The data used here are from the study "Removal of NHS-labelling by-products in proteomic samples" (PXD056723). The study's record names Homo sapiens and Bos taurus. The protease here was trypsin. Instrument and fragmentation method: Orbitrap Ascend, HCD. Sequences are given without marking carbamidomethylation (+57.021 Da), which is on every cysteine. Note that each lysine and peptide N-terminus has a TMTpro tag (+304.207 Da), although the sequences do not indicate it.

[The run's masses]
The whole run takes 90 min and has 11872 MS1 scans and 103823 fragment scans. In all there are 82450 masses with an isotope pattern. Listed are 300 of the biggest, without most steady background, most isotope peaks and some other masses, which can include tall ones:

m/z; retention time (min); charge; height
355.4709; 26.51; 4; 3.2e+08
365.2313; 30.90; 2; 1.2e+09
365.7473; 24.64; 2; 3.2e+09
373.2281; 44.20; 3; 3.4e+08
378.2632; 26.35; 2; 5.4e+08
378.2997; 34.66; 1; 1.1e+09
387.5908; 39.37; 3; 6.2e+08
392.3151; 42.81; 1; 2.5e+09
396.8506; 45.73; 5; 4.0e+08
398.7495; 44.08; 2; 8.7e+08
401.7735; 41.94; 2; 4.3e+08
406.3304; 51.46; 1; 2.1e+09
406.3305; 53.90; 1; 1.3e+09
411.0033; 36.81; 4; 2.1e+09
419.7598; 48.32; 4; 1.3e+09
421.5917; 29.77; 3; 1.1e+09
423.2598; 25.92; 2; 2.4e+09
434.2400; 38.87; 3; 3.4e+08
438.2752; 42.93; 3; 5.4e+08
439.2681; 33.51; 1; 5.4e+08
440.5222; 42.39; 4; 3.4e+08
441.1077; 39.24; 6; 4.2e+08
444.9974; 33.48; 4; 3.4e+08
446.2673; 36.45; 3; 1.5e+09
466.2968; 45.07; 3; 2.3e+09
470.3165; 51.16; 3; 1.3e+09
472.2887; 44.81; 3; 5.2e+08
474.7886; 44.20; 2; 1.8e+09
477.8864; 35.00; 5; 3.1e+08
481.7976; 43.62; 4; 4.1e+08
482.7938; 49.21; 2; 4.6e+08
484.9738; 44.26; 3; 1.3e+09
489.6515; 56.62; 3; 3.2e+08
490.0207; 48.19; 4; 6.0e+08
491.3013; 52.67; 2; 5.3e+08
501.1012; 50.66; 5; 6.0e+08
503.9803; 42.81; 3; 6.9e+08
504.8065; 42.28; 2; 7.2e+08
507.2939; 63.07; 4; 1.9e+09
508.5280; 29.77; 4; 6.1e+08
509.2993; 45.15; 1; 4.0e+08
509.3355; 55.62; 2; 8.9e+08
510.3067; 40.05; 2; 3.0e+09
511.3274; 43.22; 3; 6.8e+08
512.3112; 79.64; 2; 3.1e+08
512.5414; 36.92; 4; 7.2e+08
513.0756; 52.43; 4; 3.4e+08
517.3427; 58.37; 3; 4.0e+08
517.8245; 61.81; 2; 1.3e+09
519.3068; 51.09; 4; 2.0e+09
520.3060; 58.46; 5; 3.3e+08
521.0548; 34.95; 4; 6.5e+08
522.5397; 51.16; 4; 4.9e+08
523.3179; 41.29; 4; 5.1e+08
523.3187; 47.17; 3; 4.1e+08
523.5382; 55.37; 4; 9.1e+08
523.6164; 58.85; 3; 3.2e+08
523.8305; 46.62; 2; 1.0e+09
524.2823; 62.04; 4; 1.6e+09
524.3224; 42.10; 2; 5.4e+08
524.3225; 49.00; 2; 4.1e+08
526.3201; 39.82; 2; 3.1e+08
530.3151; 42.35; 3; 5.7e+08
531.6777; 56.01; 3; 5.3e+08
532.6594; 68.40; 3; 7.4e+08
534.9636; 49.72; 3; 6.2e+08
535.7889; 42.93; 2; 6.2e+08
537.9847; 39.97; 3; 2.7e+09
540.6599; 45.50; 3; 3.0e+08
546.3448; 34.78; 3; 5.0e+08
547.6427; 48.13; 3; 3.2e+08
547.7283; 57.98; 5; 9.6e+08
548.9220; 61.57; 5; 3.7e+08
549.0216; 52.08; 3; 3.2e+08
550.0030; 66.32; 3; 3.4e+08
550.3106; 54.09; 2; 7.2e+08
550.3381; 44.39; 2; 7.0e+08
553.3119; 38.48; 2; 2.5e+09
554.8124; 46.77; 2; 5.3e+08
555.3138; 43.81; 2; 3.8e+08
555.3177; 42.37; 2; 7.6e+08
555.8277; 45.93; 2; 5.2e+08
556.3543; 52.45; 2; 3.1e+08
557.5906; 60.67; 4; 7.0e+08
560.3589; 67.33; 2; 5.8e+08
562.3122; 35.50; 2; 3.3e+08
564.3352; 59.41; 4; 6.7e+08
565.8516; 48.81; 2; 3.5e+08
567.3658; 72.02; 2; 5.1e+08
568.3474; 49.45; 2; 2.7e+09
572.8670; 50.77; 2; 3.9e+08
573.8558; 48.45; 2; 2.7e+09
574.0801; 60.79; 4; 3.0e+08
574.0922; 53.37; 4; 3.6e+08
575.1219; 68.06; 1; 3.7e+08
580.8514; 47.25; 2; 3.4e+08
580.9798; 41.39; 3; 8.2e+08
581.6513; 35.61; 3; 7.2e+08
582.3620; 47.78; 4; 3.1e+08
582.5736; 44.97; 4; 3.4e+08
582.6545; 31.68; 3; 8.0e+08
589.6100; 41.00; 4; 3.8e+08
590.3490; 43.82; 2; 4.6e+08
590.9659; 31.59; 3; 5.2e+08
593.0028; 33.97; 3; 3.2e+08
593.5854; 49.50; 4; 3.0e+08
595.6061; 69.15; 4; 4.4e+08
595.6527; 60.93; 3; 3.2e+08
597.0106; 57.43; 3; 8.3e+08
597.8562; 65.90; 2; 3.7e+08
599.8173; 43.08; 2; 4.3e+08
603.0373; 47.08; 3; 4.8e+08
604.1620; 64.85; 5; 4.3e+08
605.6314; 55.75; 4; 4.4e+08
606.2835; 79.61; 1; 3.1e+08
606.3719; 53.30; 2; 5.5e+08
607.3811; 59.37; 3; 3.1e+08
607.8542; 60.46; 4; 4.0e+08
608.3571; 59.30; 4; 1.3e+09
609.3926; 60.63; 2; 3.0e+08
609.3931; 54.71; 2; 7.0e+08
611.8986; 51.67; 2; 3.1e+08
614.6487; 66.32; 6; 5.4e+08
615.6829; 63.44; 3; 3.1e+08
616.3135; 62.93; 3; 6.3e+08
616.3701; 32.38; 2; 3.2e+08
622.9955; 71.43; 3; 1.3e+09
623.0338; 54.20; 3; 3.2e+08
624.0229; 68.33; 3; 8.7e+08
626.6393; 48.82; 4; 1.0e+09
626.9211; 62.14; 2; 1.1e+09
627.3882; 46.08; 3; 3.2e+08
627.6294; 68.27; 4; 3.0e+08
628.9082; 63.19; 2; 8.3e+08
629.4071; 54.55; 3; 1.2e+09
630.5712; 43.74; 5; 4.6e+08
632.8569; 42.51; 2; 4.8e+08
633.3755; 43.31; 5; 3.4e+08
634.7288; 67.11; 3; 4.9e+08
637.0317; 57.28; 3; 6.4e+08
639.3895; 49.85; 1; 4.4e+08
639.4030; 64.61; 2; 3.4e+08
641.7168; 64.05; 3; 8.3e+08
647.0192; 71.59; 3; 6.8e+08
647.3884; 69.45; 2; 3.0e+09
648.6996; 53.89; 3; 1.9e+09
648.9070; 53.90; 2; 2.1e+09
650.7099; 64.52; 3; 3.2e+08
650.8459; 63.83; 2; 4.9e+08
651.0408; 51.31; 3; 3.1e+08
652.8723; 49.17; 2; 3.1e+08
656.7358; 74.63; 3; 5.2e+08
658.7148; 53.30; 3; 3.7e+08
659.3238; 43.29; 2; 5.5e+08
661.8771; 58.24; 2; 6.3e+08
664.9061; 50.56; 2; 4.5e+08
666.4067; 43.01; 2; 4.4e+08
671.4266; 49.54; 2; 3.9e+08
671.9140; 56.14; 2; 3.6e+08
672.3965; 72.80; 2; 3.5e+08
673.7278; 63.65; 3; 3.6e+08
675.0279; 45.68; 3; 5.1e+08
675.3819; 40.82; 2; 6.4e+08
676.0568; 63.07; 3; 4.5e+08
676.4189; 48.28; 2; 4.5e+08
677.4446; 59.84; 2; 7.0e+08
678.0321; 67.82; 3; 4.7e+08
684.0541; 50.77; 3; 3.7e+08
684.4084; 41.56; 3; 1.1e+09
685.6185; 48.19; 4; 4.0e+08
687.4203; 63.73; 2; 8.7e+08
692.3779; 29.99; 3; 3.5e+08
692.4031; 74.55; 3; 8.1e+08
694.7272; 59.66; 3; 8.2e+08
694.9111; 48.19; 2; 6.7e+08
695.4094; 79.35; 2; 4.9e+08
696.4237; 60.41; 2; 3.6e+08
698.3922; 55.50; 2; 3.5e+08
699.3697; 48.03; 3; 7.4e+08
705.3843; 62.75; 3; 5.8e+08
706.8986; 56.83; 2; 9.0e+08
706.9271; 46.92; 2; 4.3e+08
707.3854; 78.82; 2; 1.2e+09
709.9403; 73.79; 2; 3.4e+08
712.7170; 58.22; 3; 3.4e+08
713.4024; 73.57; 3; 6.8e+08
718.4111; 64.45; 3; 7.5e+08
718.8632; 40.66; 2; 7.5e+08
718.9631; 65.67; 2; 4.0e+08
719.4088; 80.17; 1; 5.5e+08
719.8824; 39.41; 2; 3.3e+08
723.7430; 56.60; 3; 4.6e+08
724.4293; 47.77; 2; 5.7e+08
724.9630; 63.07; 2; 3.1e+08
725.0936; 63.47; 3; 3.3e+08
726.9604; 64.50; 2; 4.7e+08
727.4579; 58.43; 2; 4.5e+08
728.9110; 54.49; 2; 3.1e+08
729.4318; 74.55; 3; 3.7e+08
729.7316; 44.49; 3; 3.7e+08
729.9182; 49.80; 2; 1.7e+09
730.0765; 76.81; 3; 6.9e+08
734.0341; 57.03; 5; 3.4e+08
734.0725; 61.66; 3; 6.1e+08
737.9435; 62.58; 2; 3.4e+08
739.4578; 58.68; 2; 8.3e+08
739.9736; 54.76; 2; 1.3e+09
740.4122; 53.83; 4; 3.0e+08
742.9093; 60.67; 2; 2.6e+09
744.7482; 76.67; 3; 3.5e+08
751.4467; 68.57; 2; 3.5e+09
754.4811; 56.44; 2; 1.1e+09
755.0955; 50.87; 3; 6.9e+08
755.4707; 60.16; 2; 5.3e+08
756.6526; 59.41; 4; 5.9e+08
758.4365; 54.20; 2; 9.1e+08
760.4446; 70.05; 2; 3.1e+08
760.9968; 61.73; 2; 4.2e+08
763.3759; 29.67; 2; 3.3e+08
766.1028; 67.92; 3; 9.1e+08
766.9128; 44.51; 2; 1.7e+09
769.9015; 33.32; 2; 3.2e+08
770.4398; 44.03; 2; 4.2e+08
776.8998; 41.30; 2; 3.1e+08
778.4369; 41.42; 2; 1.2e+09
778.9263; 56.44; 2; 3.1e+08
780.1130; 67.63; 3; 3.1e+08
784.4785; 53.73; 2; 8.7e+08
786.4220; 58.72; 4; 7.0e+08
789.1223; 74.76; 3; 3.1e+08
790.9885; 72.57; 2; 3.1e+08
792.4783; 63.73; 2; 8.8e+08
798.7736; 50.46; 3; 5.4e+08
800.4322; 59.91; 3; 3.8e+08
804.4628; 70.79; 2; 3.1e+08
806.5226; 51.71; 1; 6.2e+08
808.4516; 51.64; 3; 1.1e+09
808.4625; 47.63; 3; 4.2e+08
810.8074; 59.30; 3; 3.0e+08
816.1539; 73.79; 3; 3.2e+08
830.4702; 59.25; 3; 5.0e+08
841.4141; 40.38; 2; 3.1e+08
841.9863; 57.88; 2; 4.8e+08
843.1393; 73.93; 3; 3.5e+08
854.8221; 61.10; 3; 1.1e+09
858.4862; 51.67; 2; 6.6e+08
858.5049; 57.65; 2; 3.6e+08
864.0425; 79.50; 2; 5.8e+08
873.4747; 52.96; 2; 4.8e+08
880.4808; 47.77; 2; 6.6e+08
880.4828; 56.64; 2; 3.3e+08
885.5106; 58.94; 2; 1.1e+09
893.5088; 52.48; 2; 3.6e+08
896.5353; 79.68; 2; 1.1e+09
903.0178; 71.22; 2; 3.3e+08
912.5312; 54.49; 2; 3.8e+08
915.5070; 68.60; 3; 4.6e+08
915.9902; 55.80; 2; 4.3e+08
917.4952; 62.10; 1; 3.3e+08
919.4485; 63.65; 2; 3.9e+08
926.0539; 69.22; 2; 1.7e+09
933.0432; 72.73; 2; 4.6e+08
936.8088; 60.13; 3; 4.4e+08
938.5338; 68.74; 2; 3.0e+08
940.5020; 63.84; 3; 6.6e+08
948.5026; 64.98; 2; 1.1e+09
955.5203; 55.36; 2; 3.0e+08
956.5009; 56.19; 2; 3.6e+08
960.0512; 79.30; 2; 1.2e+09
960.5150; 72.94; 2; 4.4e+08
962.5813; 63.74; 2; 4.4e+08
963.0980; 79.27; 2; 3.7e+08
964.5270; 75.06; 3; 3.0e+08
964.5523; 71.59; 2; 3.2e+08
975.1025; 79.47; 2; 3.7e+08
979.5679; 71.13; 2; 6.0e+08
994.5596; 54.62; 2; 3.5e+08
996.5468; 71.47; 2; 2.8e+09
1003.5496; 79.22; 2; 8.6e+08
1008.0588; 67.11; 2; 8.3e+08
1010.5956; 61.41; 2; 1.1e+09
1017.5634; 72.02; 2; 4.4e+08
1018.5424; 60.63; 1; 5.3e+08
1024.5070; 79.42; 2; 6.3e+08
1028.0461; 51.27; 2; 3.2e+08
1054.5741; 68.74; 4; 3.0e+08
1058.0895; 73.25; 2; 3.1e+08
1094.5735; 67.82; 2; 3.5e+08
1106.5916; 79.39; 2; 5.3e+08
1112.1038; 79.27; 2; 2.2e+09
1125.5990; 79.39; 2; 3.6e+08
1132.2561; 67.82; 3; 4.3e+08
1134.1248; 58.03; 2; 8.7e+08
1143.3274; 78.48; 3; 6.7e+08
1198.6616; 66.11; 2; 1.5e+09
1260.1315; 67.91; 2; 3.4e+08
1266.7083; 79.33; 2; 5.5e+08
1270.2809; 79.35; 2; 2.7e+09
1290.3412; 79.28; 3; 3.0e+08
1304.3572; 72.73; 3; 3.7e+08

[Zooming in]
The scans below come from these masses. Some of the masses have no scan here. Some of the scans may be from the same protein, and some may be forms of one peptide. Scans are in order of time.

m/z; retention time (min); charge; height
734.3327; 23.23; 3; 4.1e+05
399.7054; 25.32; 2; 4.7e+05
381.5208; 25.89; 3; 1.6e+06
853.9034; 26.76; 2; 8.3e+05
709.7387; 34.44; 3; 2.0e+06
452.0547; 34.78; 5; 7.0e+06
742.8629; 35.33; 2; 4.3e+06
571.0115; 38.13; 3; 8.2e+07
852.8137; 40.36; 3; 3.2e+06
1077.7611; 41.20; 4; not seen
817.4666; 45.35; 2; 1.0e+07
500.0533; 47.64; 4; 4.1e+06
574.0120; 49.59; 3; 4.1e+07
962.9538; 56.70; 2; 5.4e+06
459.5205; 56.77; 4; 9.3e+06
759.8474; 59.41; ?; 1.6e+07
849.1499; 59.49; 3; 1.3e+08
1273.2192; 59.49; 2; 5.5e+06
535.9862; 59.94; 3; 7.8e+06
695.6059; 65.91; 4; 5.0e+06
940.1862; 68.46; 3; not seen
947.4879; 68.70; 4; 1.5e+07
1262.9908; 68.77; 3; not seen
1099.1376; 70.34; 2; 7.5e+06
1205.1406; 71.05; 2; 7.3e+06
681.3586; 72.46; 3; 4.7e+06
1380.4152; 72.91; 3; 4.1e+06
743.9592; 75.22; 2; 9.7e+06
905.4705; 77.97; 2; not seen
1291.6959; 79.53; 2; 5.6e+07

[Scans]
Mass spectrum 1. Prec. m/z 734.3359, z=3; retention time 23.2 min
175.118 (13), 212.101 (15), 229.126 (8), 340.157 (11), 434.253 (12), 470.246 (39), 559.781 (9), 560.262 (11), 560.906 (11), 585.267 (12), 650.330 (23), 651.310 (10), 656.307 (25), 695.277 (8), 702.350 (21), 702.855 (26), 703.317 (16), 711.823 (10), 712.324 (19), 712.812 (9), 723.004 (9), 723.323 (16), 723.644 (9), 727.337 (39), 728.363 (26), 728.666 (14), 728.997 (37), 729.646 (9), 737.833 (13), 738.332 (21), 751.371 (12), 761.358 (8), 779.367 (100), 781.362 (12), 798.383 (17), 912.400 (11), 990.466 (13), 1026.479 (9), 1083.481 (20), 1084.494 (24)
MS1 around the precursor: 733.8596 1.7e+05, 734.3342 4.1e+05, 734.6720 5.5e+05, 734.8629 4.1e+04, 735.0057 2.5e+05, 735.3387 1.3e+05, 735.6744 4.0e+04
Best hit: ESEEPNQGNNAAADTGHR, probability 0.99
From: Nuclear exosome regulator NRDE2 (NRDE2, Q9H7Z3)
Peaks accounted for: b(4) at 779.367; y(7) at 727.337; y(4) at 470.246; y(6) at 656.307; b(3) at 650.330; y(11) at 1083.481; y(8) at 798.383; y(14)-NH3^2 at 703.317; int. PN at 212.101; prec-NH3^3 at 728.666; b(6) at 990.466; y(1) at 175.118; y(5) at 585.267; a(4) at 751.371; b(1) at 434.253; y(8)-NH3 at 781.362; y(14)^2 at 711.823; y(10) at 1026.479; b(4)-H2O at 761.358

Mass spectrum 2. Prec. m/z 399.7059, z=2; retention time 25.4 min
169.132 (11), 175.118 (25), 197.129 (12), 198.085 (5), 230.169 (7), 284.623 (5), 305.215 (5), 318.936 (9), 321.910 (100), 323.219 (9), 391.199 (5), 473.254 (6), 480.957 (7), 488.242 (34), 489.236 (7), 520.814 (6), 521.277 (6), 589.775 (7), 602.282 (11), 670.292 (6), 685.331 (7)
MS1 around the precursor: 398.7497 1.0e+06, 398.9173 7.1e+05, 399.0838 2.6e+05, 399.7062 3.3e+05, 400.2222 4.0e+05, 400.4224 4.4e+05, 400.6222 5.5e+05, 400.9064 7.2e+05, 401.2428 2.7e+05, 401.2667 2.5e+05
Best hit: unidentified

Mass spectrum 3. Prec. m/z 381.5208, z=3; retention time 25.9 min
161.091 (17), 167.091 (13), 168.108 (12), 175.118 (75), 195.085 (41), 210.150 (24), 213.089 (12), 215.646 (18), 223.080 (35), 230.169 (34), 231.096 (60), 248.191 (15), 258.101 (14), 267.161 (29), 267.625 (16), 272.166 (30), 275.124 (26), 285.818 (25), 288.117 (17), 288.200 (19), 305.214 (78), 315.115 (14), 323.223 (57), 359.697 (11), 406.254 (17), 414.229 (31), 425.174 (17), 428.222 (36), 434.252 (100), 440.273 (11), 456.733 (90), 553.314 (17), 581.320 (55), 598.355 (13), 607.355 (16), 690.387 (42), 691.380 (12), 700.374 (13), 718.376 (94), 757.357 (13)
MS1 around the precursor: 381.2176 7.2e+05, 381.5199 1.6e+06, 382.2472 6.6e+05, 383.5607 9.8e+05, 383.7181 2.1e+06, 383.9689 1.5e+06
Best hit: EFHHGPD, probability 0.95
From: Endoplasmic reticulum resident protein 44 (ERP44, Q9BS26)
Peaks accounted for: b(1) at 434.252; b(3) at 718.376; b(5)^2 at 456.733; intact tag at 305.214; y(2) at 231.096; b(2) at 581.320; a(3) at 690.387; int. HG at 195.085; b(4)^2 at 428.222; int. HH at 275.124; a(1) at 406.254; y(4) at 425.174; y(3) at 288.117; b(3)-H2O at 700.374; int. HG-CO at 167.091; y(4)^2 at 213.089; b(3)^2 at 359.697

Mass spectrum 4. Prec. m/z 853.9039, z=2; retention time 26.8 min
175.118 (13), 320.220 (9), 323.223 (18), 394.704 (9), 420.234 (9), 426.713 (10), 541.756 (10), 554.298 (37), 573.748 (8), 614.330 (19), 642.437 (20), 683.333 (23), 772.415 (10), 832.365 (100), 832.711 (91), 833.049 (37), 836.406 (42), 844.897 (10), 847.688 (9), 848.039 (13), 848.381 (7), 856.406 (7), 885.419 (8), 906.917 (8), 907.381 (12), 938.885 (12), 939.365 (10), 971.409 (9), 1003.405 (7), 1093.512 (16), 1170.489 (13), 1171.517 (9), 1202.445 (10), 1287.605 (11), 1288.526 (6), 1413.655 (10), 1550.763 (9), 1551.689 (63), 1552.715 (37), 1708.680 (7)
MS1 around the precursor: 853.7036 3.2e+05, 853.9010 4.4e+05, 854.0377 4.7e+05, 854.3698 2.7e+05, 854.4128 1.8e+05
Best hit: DSGEEAAEPSAPSR, probability 0.60; or none of these, probability 0.40
From: Nuclear factor NF-kappa-B p100 subunit (NFKB2, Q00653), if the peptide is right
Peaks accounted for: y(6) at 614.330; b(8) at 1093.512; y(1) at 175.118; y(13) at 1287.605; prec-H2O^2 at 844.897; b(1) at 420.234

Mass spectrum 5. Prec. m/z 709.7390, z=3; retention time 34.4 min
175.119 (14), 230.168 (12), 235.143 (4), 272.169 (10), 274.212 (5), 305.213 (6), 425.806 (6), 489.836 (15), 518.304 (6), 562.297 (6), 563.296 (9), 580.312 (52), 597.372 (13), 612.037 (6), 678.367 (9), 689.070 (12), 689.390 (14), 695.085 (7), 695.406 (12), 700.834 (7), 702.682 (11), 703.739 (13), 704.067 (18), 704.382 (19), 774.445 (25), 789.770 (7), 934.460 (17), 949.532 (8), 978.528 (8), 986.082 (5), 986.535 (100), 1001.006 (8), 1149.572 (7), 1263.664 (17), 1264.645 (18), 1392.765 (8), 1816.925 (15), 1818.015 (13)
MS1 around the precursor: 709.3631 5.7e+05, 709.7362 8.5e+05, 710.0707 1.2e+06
Best hit: KLQGGTPQEPPNPR, probability 0.90
From: Kinesin light chain 2 (KLC2, Q9H0B6)
Peaks accounted for: y(5) at 580.312; b(9)^2 at 774.445; prec-NH3^3 at 704.067; y(8) at 934.460; b(3)^2 at 489.836; y(1) at 175.119; b(6)^2 at 597.372; prec-H2O^3 at 703.739; y(2) at 272.169; y(5)-NH3 at 563.296; y(11) at 1149.572; intact tag at 305.213; b(2)^2 at 425.806

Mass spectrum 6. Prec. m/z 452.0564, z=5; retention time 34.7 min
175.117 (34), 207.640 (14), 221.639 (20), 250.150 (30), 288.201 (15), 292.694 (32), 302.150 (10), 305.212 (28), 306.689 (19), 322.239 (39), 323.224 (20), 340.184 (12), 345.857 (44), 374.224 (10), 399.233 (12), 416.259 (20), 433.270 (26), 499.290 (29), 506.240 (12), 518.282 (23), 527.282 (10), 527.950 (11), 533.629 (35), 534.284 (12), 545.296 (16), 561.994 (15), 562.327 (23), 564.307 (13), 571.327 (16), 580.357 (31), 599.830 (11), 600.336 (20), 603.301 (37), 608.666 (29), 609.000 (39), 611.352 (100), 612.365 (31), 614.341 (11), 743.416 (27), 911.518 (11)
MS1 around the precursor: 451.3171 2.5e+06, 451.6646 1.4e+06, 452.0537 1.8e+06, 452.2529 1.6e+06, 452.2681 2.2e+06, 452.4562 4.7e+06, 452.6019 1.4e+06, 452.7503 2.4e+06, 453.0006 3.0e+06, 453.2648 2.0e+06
Best hit: QPHRPDPGRPVGLEQLR, probability 0.99
From: Acireductone dioxygenase (ADI1, Q9BV57)
Peaks accounted for: y(11)^2 at 611.352; b(6)^3 at 345.857; y(16)^3+i at 609.000; b(12)^3 at 533.629; y(1) at 175.117; y(16)^3 at 608.666; intact tag at 305.212; b(1) at 433.270; b(6)^2 at 518.282; y(3) at 416.259; y(4) at 545.296; b(13)^3 at 571.327; y(2) at 288.201; int. HRPD at 506.240; y(3)-NH3 at 399.233; b(14)^3 at 614.341; y(8) at 911.518

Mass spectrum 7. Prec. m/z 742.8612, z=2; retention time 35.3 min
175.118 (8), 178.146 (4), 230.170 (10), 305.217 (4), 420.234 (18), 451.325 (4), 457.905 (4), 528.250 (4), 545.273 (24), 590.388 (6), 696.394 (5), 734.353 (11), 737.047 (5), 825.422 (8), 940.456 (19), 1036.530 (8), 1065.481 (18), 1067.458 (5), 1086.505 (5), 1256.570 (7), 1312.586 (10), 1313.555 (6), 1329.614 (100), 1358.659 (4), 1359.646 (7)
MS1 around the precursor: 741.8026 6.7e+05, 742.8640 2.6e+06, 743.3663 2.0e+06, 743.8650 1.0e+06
Best hit: DYLEDQQGGR, probability 0.99
From: Squalene synthase (FDFT1, P37268)
Peaks accounted for: y(5) at 545.273; b(5) at 940.456; y(9) at 1065.481; b(1) at 420.234; prec-NH3^2 at 734.353; y(1) at 175.118; b(4) at 825.422; b(3) at 696.394; y(5)-NH3 at 528.250

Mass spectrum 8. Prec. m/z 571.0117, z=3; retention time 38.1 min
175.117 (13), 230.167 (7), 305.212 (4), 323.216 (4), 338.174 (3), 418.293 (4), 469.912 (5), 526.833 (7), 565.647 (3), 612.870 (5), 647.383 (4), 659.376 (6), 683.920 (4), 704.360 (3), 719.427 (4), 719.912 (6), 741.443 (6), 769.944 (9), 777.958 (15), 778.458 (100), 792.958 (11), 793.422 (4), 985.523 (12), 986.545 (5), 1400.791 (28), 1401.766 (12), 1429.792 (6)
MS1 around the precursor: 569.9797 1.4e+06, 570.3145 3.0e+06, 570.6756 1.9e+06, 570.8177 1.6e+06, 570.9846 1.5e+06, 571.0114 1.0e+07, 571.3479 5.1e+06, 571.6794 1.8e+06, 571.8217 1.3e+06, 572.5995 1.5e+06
Best hit: LKSDTAAAAVR, probability 0.99
From: Ubiquitin-like modifier-activating enzyme 1 (UBA1, P22314)
Peaks accounted for: y(1) at 175.117; b(4)^2 at 526.833; y(7) at 659.376; b(6)^2 at 612.870; b(9)^2 at 719.427; intact tag at 305.212; y(10)^2 at 647.383; b(8)^2 at 683.920; b(1) at 418.293

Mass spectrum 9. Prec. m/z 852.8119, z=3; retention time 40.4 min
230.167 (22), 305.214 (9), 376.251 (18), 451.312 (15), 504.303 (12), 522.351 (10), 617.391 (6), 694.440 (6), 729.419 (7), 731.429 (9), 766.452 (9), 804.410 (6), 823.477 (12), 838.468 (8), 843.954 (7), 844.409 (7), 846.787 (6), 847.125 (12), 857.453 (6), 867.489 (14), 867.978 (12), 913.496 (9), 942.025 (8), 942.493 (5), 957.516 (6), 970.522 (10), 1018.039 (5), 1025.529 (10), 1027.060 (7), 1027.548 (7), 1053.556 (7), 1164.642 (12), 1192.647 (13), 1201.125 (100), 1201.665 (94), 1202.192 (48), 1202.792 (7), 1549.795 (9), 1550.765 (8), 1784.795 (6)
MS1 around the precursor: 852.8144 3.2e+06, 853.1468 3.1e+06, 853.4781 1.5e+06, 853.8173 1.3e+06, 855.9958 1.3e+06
Best hit: AQLGGPEAAKSDETAAK, probability 0.99
From: Heat shock protein beta-1 (HSPB1, P04792)
Peaks accounted for: b(1) at 376.251; y(1) at 451.312; b(12)^2 at 867.489; b(2) at 504.303; y(5) at 823.477; prec-NH3^3 at 847.125; y(14)^2 at 970.522; y(2) at 522.351; y(7) at 1025.529; b(5) at 731.429; b(10)^2 at 766.452; y(12)^2 at 913.496; y(13)^2 at 942.025; y(15)^2 at 1027.060; y(8)^2 at 729.419; b(16)^2 at 1053.556; b(7) at 957.516; y(4) at 694.440; b(3) at 617.391; b(15)^2 at 1018.039

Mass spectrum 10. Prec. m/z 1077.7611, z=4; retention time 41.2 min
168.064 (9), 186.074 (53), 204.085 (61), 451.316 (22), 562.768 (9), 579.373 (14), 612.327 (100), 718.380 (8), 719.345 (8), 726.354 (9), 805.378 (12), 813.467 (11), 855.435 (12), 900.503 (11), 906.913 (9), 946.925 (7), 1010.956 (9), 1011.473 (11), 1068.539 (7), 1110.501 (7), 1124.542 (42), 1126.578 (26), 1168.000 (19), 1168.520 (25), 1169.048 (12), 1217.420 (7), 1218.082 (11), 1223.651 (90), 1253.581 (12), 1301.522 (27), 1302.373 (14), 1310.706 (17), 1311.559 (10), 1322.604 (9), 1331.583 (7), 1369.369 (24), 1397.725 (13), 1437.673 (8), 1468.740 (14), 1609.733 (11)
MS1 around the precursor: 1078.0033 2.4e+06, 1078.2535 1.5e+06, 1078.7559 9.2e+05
Best hit: LHREFHHGPDPTDTAPGEQAQDVASSPPESSFQK, probability 0.60; or none of these, probability 0.40
From: Endoplasmic reticulum resident protein 44 (ERP44, Q9BS26), if the peptide is right
Peaks accounted for: y(8)^2 at 612.327; y(8) at 1223.651; y(1) at 451.316; y(11) at 1468.740; y(2) at 579.373; y(10) at 1397.725; y(5) at 900.503; y(4) at 813.467; y(11)-NH3^2 at 726.354

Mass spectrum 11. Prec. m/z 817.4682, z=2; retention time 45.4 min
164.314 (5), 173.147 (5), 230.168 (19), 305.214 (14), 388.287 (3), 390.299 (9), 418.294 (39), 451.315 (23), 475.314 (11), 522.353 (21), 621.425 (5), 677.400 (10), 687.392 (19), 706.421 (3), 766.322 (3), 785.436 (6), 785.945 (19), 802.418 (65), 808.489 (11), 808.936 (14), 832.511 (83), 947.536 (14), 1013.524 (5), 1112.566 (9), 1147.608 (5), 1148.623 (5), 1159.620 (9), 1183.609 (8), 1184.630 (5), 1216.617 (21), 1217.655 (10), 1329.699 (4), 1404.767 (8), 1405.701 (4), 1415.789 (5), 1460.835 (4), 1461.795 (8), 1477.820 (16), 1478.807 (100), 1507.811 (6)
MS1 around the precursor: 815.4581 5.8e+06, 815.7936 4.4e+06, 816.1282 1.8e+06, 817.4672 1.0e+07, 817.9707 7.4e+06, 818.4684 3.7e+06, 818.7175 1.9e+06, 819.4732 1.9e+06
Best hit: LGPDDPNVAK, probability 0.99
From: Kinesin light chain 2 (KLC2, Q9H0B6) (or a close relative)
Peaks accounted for: y(5) at 832.511; b(5) at 802.418; b(1) at 418.294; y(1) at 451.315; y(2) at 522.353; b(4) at 687.392; y(6) at 947.536; b(2) at 475.314; b(8) at 1112.566; a(1) at 390.299; y(8) at 1159.620; b(9) at 1183.609; y(3) at 621.425

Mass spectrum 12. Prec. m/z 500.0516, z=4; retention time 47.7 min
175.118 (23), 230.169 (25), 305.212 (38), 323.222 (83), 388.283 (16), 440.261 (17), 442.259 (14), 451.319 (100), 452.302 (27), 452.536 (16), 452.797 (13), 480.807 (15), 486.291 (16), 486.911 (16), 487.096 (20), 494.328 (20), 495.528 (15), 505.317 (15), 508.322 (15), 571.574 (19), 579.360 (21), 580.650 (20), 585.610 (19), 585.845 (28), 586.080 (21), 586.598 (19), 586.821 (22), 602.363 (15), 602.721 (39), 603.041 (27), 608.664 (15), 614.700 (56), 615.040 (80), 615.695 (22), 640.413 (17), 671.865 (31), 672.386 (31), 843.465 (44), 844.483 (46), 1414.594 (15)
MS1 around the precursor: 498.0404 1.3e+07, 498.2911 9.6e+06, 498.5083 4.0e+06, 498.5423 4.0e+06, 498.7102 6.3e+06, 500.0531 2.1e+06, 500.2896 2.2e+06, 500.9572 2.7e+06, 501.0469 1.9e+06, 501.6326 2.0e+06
Best hit: unknown

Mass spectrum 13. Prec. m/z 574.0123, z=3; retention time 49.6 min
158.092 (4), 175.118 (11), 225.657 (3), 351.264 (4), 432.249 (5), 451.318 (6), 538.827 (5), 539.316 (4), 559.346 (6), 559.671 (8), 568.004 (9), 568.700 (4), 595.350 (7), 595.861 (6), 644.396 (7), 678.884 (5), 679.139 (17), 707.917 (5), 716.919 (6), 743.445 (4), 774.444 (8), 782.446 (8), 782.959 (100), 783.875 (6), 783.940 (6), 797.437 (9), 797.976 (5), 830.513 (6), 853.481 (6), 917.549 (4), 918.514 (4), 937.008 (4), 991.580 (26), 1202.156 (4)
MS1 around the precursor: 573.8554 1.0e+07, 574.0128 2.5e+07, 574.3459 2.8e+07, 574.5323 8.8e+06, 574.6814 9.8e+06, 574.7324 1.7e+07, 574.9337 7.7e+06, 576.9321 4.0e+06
Best hit: RLQTSSVLVSGLR, probability 0.99
From: Ubiquitin-like modifier-activating enzyme 1 (UBA1, P22314)
Peaks accounted for: y(1) at 175.118; prec-H2O^3 at 568.004; y(6) at 644.396; b(11)^2 at 716.919; y(8) at 830.513; b(11)-H2O^2 at 707.917; y(4) at 432.249; b(7)^2 at 538.827; y(1)-NH3 at 158.092; y(9) at 917.549

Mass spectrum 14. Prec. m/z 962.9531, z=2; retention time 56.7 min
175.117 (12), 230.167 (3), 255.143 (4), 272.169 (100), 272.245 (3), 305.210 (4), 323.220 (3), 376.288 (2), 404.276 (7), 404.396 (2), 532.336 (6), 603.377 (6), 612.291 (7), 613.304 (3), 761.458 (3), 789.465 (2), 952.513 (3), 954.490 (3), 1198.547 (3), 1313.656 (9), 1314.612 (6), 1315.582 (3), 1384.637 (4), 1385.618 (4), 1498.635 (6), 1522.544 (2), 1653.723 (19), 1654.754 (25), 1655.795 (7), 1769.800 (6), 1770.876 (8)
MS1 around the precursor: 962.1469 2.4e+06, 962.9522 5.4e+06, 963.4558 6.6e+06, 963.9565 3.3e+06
Best hit: VQAWYMDDAPGDPR, probability 0.99
From: Acireductone dioxygenase (ADI1, Q9BV57)
Peaks accounted for: y(2) at 272.169; b(12) at 1653.723; y(1) at 175.117; b(1) at 404.276; b(3) at 603.377; b(2) at 532.336; b(9) at 1384.637; y(2)-NH3 at 255.143; intact tag at 305.210; b(5) at 952.513; a(1) at 376.288

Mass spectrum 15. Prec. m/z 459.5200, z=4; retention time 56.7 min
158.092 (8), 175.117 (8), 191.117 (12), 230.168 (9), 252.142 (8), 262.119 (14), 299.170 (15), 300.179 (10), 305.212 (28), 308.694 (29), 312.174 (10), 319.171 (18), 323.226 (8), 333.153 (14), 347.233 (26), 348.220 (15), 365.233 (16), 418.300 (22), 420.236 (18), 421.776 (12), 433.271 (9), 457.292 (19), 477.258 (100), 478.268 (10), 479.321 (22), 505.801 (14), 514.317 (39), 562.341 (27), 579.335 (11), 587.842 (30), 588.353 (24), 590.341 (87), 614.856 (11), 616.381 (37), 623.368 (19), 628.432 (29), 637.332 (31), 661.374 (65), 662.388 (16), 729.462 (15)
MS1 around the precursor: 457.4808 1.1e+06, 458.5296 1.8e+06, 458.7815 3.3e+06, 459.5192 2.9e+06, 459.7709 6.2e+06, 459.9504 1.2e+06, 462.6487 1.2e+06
Best hit: LGVQECILLVTQR as its M+2 isotope, probability 0.30; or none of these, probability 0.70
From: Rho guanine nucleotide exchange factor 18 (ARHGEF18, Q6ZSZ5), if the peptide is right
Peaks accounted for: y(5) at 616.381; y(5)^2 at 308.694; b(1) at 418.300; y(6)^2 at 365.233; y(6) at 729.462; y(7)^2 at 421.776; y(5)-NH3^2 at 300.179; y(1) at 175.117; y(1)-NH3 at 158.092

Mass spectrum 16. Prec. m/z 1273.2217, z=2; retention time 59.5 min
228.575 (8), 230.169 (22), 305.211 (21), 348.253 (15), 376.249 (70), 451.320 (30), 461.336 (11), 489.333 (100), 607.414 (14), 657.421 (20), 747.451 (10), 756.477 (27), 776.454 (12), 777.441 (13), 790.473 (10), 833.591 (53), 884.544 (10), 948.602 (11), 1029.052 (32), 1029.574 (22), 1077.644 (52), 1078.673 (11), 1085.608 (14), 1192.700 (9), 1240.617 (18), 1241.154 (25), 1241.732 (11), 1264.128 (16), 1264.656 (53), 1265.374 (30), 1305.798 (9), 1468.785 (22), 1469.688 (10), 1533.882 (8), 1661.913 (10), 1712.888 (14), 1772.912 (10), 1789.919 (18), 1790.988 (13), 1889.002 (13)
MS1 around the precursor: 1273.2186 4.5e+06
Best hit: ALPAVQQNNLDEDLIRK, probability 0.99
From: Ubiquitin-like modifier-activating enzyme 1 (UBA1, P22314)
Peaks accounted for: b(2) at 489.333; b(1) at 376.249; y(4) at 833.591; y(6) at 1077.644; y(15)^2 at 1029.052; y(1) at 451.320; b(5) at 756.477; b(11) at 1468.785; intact tag at 305.211; b(4) at 657.421; a(1) at 348.253; b(13) at 1712.888; y(16)^2 at 1085.608; y(2) at 607.414; y(13) at 1889.002; a(2) at 461.336; y(5) at 948.602; b(6) at 884.544; y(12)-NH3 at 1772.912; y(11) at 1661.913; y(7) at 1192.700; y(10) at 1533.882

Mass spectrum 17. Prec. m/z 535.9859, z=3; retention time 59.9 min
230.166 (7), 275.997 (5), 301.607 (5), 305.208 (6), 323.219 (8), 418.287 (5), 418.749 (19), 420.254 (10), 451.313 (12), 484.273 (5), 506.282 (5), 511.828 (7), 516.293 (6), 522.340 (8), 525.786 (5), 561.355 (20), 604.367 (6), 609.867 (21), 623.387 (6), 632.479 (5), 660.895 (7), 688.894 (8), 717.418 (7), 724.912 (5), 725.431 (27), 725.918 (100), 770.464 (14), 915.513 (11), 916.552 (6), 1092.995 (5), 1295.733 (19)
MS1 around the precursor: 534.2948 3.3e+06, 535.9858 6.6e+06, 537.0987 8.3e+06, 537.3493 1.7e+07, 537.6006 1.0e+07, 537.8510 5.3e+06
Best hit: none found

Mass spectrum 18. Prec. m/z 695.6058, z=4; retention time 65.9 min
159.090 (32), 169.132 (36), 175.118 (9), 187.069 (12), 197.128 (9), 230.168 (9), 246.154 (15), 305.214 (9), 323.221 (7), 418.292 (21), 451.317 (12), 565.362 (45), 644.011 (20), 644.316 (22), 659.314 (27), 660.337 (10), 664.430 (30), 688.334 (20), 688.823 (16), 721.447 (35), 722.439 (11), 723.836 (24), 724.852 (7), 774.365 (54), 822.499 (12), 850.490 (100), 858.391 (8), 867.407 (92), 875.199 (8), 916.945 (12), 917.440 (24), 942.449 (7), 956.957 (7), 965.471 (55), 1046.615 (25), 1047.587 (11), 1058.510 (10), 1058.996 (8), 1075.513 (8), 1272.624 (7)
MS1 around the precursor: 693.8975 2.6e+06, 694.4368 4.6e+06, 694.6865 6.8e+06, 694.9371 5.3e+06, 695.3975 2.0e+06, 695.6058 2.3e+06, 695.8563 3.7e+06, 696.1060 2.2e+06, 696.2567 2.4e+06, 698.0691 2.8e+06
Best hit: LFVGEPVWTAYNRPADHFEAR, probability 0.99
From: Acireductone dioxygenase (ADI1, Q9BV57)
Peaks accounted for: b(5) at 850.490; y(14)^2 at 867.407; y(16)^2 at 965.471; y(6) at 774.365; b(2) at 565.362; int. PV-CO at 169.132; b(4) at 721.447; imm(W) at 159.090; b(3) at 664.430; y(5) at 659.314; b(7) at 1046.615; y(12)^2 at 723.836; y(15)^2+i at 917.440; b(1) at 418.292; y(11)^2 at 688.334; y(2) at 246.154; a(5) at 822.499; y(15)^2 at 916.945; int. GE at 187.069; y(18)^2 at 1058.510; int. PV at 197.128; y(1) at 175.118; intact tag at 305.214; y(14)-H2O^2 at 858.391; y(8) at 942.449; y(16)-NH3^2 at 956.957

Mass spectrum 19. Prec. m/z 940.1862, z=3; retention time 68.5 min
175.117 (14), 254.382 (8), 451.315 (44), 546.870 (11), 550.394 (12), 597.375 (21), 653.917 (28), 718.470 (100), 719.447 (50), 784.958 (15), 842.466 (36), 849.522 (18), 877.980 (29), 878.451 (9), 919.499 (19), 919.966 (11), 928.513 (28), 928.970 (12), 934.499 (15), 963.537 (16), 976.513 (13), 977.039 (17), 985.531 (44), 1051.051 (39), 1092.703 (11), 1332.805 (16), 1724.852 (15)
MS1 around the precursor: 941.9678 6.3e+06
Best hit: KGQAVTLMMDATNMPAVK, probability 0.99
From: Squalene synthase (FDFT1, P37268)
Peaks accounted for: y(4) at 718.470; b(8)^2 at 719.447; y(1) at 451.315; b(13)^2 at 985.531; b(14)^2 at 1051.051; b(10)^2 at 842.466; b(11)^2 at 877.980; b(7)^2 at 653.917; b(12)^2 at 928.513; b(6)^2 at 597.375; b(12)-H2O^2 at 919.499; y(5) at 849.522; b(13)-NH3^2 at 977.039; b(9)^2 at 784.958; prec-NH3^3 at 934.499; b(13)-H2O^2 at 976.513; y(2) at 550.394; b(5) at 1092.703

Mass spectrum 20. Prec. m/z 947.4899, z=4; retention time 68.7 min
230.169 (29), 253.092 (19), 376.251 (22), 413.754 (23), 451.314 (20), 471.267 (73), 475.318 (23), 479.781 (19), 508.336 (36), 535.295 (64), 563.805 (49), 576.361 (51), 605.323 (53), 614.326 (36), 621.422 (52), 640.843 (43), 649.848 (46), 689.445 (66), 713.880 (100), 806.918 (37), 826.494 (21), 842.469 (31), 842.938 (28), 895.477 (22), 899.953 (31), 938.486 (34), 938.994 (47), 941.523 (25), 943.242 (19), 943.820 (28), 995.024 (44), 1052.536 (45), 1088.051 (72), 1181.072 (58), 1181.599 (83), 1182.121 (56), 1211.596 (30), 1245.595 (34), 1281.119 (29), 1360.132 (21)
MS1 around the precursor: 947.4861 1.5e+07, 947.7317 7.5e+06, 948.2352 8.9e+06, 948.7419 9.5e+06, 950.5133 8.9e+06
Best hit: AVTLHDQGTAQWADLSSQFYLREEDIGK, probability 0.99
From: Ubiquitin-like modifier-activating enzyme 1 (UBA1, P22314)
Peaks accounted for: b(11)^2 at 713.880; b(6)^2 at 471.267; y(16)^2 at 1088.051; b(4) at 689.445; b(7)^2 at 535.295; b(19)^2 at 1181.072; b(9)-H2O^2 at 605.323; y(3) at 621.422; b(3) at 576.361; b(8)^2 at 563.805; y(13)^2+i at 938.994; b(10)^2 at 649.848; y(15)^2 at 1052.536; y(14)^2 at 995.024; b(10)-H2O^2 at 640.843; b(12)^2 at 806.918; b(9)^2 at 614.326; y(2) at 508.336; y(13)^2 at 938.486; b(14)^2 at 899.953; y(11)-NH3^2 at 842.938; b(6) at 941.523; b(5)^2 at 413.754; b(2) at 475.318; b(1) at 376.251; b(5) at 826.494; y(1) at 451.314; prec-NH3^4 at 943.242; int. HD at 253.092

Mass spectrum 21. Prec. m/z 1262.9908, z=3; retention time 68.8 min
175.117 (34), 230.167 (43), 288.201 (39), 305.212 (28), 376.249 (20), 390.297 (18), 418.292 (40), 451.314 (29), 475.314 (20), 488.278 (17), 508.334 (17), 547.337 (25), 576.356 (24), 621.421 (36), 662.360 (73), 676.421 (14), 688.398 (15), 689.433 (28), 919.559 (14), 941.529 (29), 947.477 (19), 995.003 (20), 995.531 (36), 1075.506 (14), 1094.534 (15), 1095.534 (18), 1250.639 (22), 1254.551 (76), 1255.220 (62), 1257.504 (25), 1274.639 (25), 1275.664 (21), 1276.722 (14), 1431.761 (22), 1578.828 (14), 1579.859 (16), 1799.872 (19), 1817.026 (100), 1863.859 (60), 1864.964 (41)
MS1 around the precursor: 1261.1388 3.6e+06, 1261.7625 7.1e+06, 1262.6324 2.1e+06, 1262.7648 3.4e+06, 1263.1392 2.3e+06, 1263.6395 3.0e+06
The same neutral mass as scan 20, at another charge and at about the same time. Recurring here: that scan's b(2), b(3), b(4), b(6), y(1), y(2), y(3) and y(14)^2.
Best hit: AVTLHDQGTAQWADLSSQFYLREEDIGK, probability 0.90
From: Ubiquitin-like modifier-activating enzyme 1 (UBA1, P22314)
Peaks accounted for: y(3) at 621.421; b(6) at 941.529; y(1) at 451.314; b(4) at 689.433; intact tag at 305.212; b(3) at 576.356; b(2) at 475.314; b(1) at 376.249; y(14)^2 at 995.003; b(15)-H2O^2 at 947.477; y(2) at 508.334
Likely also present: IEDGNNFGVSIQEETVAELR/2 at m/z 1262.64, with y(1) at 175.117; y(2) at 288.201; y(4) at 488.278; b(2) at 547.337; b(3) at 662.360; b(7) at 1094.534; y(11) at 1274.639

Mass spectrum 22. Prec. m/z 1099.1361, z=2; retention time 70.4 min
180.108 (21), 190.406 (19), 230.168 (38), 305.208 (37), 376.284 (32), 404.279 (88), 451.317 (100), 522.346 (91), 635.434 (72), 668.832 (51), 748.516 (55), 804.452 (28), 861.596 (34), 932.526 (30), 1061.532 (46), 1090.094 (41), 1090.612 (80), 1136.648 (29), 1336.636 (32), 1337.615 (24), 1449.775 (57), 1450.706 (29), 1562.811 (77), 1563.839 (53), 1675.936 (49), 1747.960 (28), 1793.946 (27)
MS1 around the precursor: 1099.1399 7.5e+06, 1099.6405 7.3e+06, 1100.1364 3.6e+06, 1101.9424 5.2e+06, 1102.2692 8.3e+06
Best hit: VTGQNQEQFLLLAK, probability 0.99
From: COP9 signalosome complex subunit 7a (COPS7A, Q9UBW8)
Peaks accounted for: y(1) at 451.317; y(2) at 522.346; b(1) at 404.279; prec-NH3^2 at 1090.612; b(11) at 1562.811; y(3) at 635.434; b(10) at 1449.775; y(4) at 748.516; b(12) at 1675.936; b(7) at 1061.532; y(5) at 861.596; a(1) at 376.284; b(6) at 932.526; b(5) at 804.452

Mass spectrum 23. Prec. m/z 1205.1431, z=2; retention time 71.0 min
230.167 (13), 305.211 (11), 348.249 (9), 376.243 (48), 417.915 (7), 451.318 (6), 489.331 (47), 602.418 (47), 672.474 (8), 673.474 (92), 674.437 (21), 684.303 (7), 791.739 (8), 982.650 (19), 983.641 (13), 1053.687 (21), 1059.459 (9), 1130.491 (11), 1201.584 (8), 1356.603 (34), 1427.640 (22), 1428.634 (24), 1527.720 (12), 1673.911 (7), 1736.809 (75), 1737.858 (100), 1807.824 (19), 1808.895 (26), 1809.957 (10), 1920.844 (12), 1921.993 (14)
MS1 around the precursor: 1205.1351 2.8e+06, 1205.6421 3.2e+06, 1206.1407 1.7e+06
Best hit: ALLAPLVAPEAGEAEPGSQER, probability 0.90
From: Kinesin light chain 2 (KLC2, Q9H0B6)
Peaks accounted for: y(17) at 1736.809; b(1) at 376.243; b(3) at 602.418; b(2) at 489.331; y(13) at 1356.603; y(14)+i at 1428.634; y(14) at 1427.640; b(8) at 1053.687; b(7) at 982.650; y(11) at 1130.491; intact tag at 305.211; y(10) at 1059.459; a(1) at 348.249

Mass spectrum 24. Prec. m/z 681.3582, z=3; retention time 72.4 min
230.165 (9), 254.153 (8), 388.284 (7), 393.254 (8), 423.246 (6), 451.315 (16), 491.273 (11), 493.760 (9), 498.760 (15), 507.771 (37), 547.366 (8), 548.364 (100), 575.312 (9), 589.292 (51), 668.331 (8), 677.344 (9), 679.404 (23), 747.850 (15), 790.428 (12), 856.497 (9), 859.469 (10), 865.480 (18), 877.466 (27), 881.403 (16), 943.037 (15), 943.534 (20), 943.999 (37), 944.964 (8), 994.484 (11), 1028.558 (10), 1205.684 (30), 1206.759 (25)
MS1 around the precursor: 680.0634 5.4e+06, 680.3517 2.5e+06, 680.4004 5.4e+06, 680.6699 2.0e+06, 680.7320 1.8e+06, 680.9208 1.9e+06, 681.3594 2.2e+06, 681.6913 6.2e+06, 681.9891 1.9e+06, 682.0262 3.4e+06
Best hit: ADWLSHYWMPK, probability 0.99
From: Asparagine synthetase [glutamine-hydrolyzing] (ASNS, P08243)
Peaks accounted for: y(2) at 548.364; b(7)^2 at 589.292; b(6)^2 at 507.771; b(5) at 877.466; y(3) at 679.404; y(4) at 865.480; y(1) at 451.315; b(9)^2 at 747.850; b(6)-H2O^2 at 498.760; b(4) at 790.428; b(2) at 491.273; b(5)-H2O at 859.469; y(5) at 1028.558; b(3) at 677.344

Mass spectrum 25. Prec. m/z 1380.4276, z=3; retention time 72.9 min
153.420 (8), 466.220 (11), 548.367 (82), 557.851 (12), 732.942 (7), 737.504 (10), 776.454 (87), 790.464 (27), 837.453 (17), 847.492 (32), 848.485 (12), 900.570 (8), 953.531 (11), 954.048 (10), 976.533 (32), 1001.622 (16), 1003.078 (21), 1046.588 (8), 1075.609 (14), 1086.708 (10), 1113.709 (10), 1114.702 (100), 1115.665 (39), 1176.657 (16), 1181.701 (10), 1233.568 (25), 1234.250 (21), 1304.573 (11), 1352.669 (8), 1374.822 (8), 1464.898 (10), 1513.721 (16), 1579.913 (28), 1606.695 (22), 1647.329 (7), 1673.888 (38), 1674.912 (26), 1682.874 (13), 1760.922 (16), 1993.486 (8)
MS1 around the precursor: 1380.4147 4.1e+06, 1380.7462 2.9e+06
Best hit: KYTLPPGVDPTQVSSSLSPEGTLTVEAPMPK, probability 0.99
From: Heat shock protein beta-1 (HSPB1, P04792)
Peaks accounted for: b(4) at 1114.702; y(4) at 776.454; y(2) at 548.367; y(13) at 1673.888; y(5) at 847.492; y(6) at 976.533; b(9) at 1579.913; b(9)^2 at 790.464; b(13)^2 at 1003.078; y(13)^2 at 837.453; y(8) at 1176.657; y(14) at 1760.922; b(3) at 1001.622; y(7) at 1075.609; b(4)^2 at 557.851; b(12)^2 at 953.531; b(8) at 1464.898; a(4) at 1086.708; b(1) at 737.504; b(14)^2 at 1046.588; b(2) at 900.570; b(8)^2 at 732.942

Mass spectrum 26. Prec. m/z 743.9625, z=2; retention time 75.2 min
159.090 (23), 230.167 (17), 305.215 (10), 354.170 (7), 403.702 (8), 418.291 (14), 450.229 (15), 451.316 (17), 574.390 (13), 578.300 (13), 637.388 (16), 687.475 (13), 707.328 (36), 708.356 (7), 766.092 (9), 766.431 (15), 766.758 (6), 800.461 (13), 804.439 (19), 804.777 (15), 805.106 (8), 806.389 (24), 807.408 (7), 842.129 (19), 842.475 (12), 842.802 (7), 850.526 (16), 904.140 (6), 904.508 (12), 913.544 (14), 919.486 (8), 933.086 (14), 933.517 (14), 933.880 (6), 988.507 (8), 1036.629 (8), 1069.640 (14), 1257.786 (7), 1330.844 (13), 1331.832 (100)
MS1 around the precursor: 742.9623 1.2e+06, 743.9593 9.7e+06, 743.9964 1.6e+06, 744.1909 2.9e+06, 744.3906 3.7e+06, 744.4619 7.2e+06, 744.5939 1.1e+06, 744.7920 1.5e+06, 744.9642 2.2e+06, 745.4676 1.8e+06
Best hit: LGVLYWK, probability 0.99
From: Acireductone dioxygenase (ADI1, Q9BV57)
Peaks accounted for: imm(W) at 159.090; y(1) at 451.316; y(2) at 637.388; b(5) at 850.526; b(1) at 418.291; y(6) at 1069.640; y(4) at 913.544; b(4) at 687.475; b(3) at 574.390; y(3) at 800.461; intact tag at 305.215; b(6) at 1036.629

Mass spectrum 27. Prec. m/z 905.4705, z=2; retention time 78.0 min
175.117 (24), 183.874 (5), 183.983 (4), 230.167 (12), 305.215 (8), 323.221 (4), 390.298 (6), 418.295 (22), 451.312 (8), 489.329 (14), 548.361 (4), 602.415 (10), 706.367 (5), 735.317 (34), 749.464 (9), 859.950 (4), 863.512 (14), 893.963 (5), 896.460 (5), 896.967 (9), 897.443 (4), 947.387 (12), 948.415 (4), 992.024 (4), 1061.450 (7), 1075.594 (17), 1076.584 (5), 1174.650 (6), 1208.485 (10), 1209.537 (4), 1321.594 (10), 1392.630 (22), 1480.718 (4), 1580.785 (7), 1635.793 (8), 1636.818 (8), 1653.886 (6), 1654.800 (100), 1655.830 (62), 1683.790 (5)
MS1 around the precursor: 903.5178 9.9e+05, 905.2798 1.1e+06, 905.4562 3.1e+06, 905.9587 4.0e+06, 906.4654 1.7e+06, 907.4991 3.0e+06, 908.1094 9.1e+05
Best hit: LALFNPDVCWDR, probability 0.90
From: Cytochrome c oxidase subunit NDUFA4 (NDUFA4, O00483)
Peaks accounted for: y(5) at 735.317; y(1) at 175.117; b(1) at 418.295; y(11) at 1392.630; b(7) at 1075.594; b(2) at 489.329; b(5) at 863.512; y(7) at 947.387; b(3) at 602.415; y(10) at 1321.594; y(9) at 1208.485; prec-NH3^2 at 896.967; b(11) at 1635.793; y(8) at 1061.450; b(8) at 1174.650; a(1) at 390.298; prec-H2O^2 at 896.460

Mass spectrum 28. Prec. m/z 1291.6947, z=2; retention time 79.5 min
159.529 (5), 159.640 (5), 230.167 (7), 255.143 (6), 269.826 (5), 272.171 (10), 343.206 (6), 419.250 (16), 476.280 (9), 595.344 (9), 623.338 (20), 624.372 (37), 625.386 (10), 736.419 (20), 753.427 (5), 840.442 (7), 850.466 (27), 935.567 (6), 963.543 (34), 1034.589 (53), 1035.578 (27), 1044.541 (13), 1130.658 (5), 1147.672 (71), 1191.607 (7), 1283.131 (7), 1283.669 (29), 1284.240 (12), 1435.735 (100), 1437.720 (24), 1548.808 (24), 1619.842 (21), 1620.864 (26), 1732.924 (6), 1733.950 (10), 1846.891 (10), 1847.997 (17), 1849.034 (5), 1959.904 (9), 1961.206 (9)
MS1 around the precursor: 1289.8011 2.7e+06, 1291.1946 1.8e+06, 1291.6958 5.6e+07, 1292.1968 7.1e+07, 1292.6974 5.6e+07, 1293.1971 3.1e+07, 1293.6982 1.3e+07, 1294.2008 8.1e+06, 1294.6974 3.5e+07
Best hit: NGFLNLALPFFGFSEPLAAPR, probability 0.99
From: Ubiquitin-like modifier-activating enzyme 1 (UBA1, P22314)
Peaks accounted for: y(13) at 1435.735; b(8) at 1147.672; b(7) at 1034.589; y(6) at 624.372; b(6) at 963.543; b(5) at 850.466; y(14) at 1548.808; y(15) at 1619.842; b(3) at 623.338; b(4) at 736.419; b(1) at 419.250; y(10) at 1044.541; y(2) at 272.171; a(3) at 595.344; b(2) at 476.280; y(8) at 840.442; y(11) at 1191.607; y(2)-NH3 at 255.143; y(16) at 1732.924; y(3) at 343.206; b(8)-NH3 at 1130.658; y(7) at 753.427

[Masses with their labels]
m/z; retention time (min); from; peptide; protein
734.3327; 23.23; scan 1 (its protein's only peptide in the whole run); ESEEPNQGNNAAADTGHR; NRDE2 (rests on one peptide)
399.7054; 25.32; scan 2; unlabelled; -
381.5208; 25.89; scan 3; EFHHGPD; ERP44
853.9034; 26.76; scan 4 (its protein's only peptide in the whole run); DSGEEAAEPSAPSR (uncertain); NFKB2, if the peptide is right (rests on one peptide)
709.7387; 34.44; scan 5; KLQGGTPQEPPNPR; KLC2
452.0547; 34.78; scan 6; QPHRPDPGRPVGLEQLR; ADI1
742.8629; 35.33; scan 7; DYLEDQQGGR; FDFT1
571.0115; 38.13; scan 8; LKSDTAAAAVR; UBA1
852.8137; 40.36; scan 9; AQLGGPEAAKSDETAAK; HSPB1
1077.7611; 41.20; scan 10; LHREFHHGPDPTDTAPGEQAQDVASSPPESSFQK (uncertain); ERP44, if the peptide is right
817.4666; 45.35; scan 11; LGPDDPNVAK; KLC2 (or a close relative)
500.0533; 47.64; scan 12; unlabelled; -
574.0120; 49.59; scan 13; RLQTSSVLVSGLR; UBA1
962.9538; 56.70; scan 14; VQAWYMDDAPGDPR; ADI1
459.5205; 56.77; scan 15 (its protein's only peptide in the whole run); LGVQECILLVTQR as its M+2 isotope (only a guess); ARHGEF18, if the peptide is right (rests on one peptide)
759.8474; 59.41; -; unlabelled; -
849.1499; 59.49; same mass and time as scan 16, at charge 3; ALPAVQQNNLDEDLIRK; UBA1
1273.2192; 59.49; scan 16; ALPAVQQNNLDEDLIRK; UBA1
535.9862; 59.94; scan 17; unlabelled; -
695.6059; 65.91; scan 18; LFVGEPVWTAYNRPADHFEAR; ADI1
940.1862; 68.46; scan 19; KGQAVTLMMDATNMPAVK; FDFT1
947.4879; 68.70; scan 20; AVTLHDQGTAQWADLSSQFYLREEDIGK; UBA1
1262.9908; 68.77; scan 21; AVTLHDQGTAQWADLSSQFYLREEDIGK; UBA1
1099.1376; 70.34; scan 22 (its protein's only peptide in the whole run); VTGQNQEQFLLLAK; COPS7A (rests on one peptide)
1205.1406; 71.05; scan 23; ALLAPLVAPEAGEAEPGSQER; KLC2
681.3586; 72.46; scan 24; ADWLSHYWMPK; ASNS
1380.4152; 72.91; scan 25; KYTLPPGVDPTQVSSSLSPEGTLTVEAPMPK; HSPB1
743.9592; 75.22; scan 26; LGVLYWK; ADI1
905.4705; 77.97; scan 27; LALFNPDVCWDR; NDUFA4
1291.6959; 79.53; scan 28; NGFLNLALPFFGFSEPLAAPR; UBA1

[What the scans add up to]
- Scans 5, 11 and 23: 3 peptides of Kinesin light chain 2 (KLC2, Q9H0B6). These scans cover residues 37-57, 358-367 and 563-576 of its 622 residues. 1 of the peptides could also come from a close relative.
- Scans 6, 14, 18 and 26: 4 peptides of Acireductone dioxygenase (ADI1, Q9BV57). These scans cover residues 2-32, 34-40 and 148-168 of its 179 residues.
- Scans 7 and 19: 2 peptides of Squalene synthase (FDFT1, P37268). These scans cover residues 219-228 and 318-335 of its 417 residues.
- Scans 8, 13, 16, 20, 21 and 28: 5 peptides of Ubiquitin-like modifier-activating enzyme 1 (UBA1, P22314). These scans cover residues 69-81, 98-125, 369-385, 527-537 and 924-944 of its 1058 residues.
- Scans 9 and 25: 2 peptides of Heat shock protein beta-1 (HSPB1, P04792). These scans cover residues 141-171 and 189-205 of its 205 residues.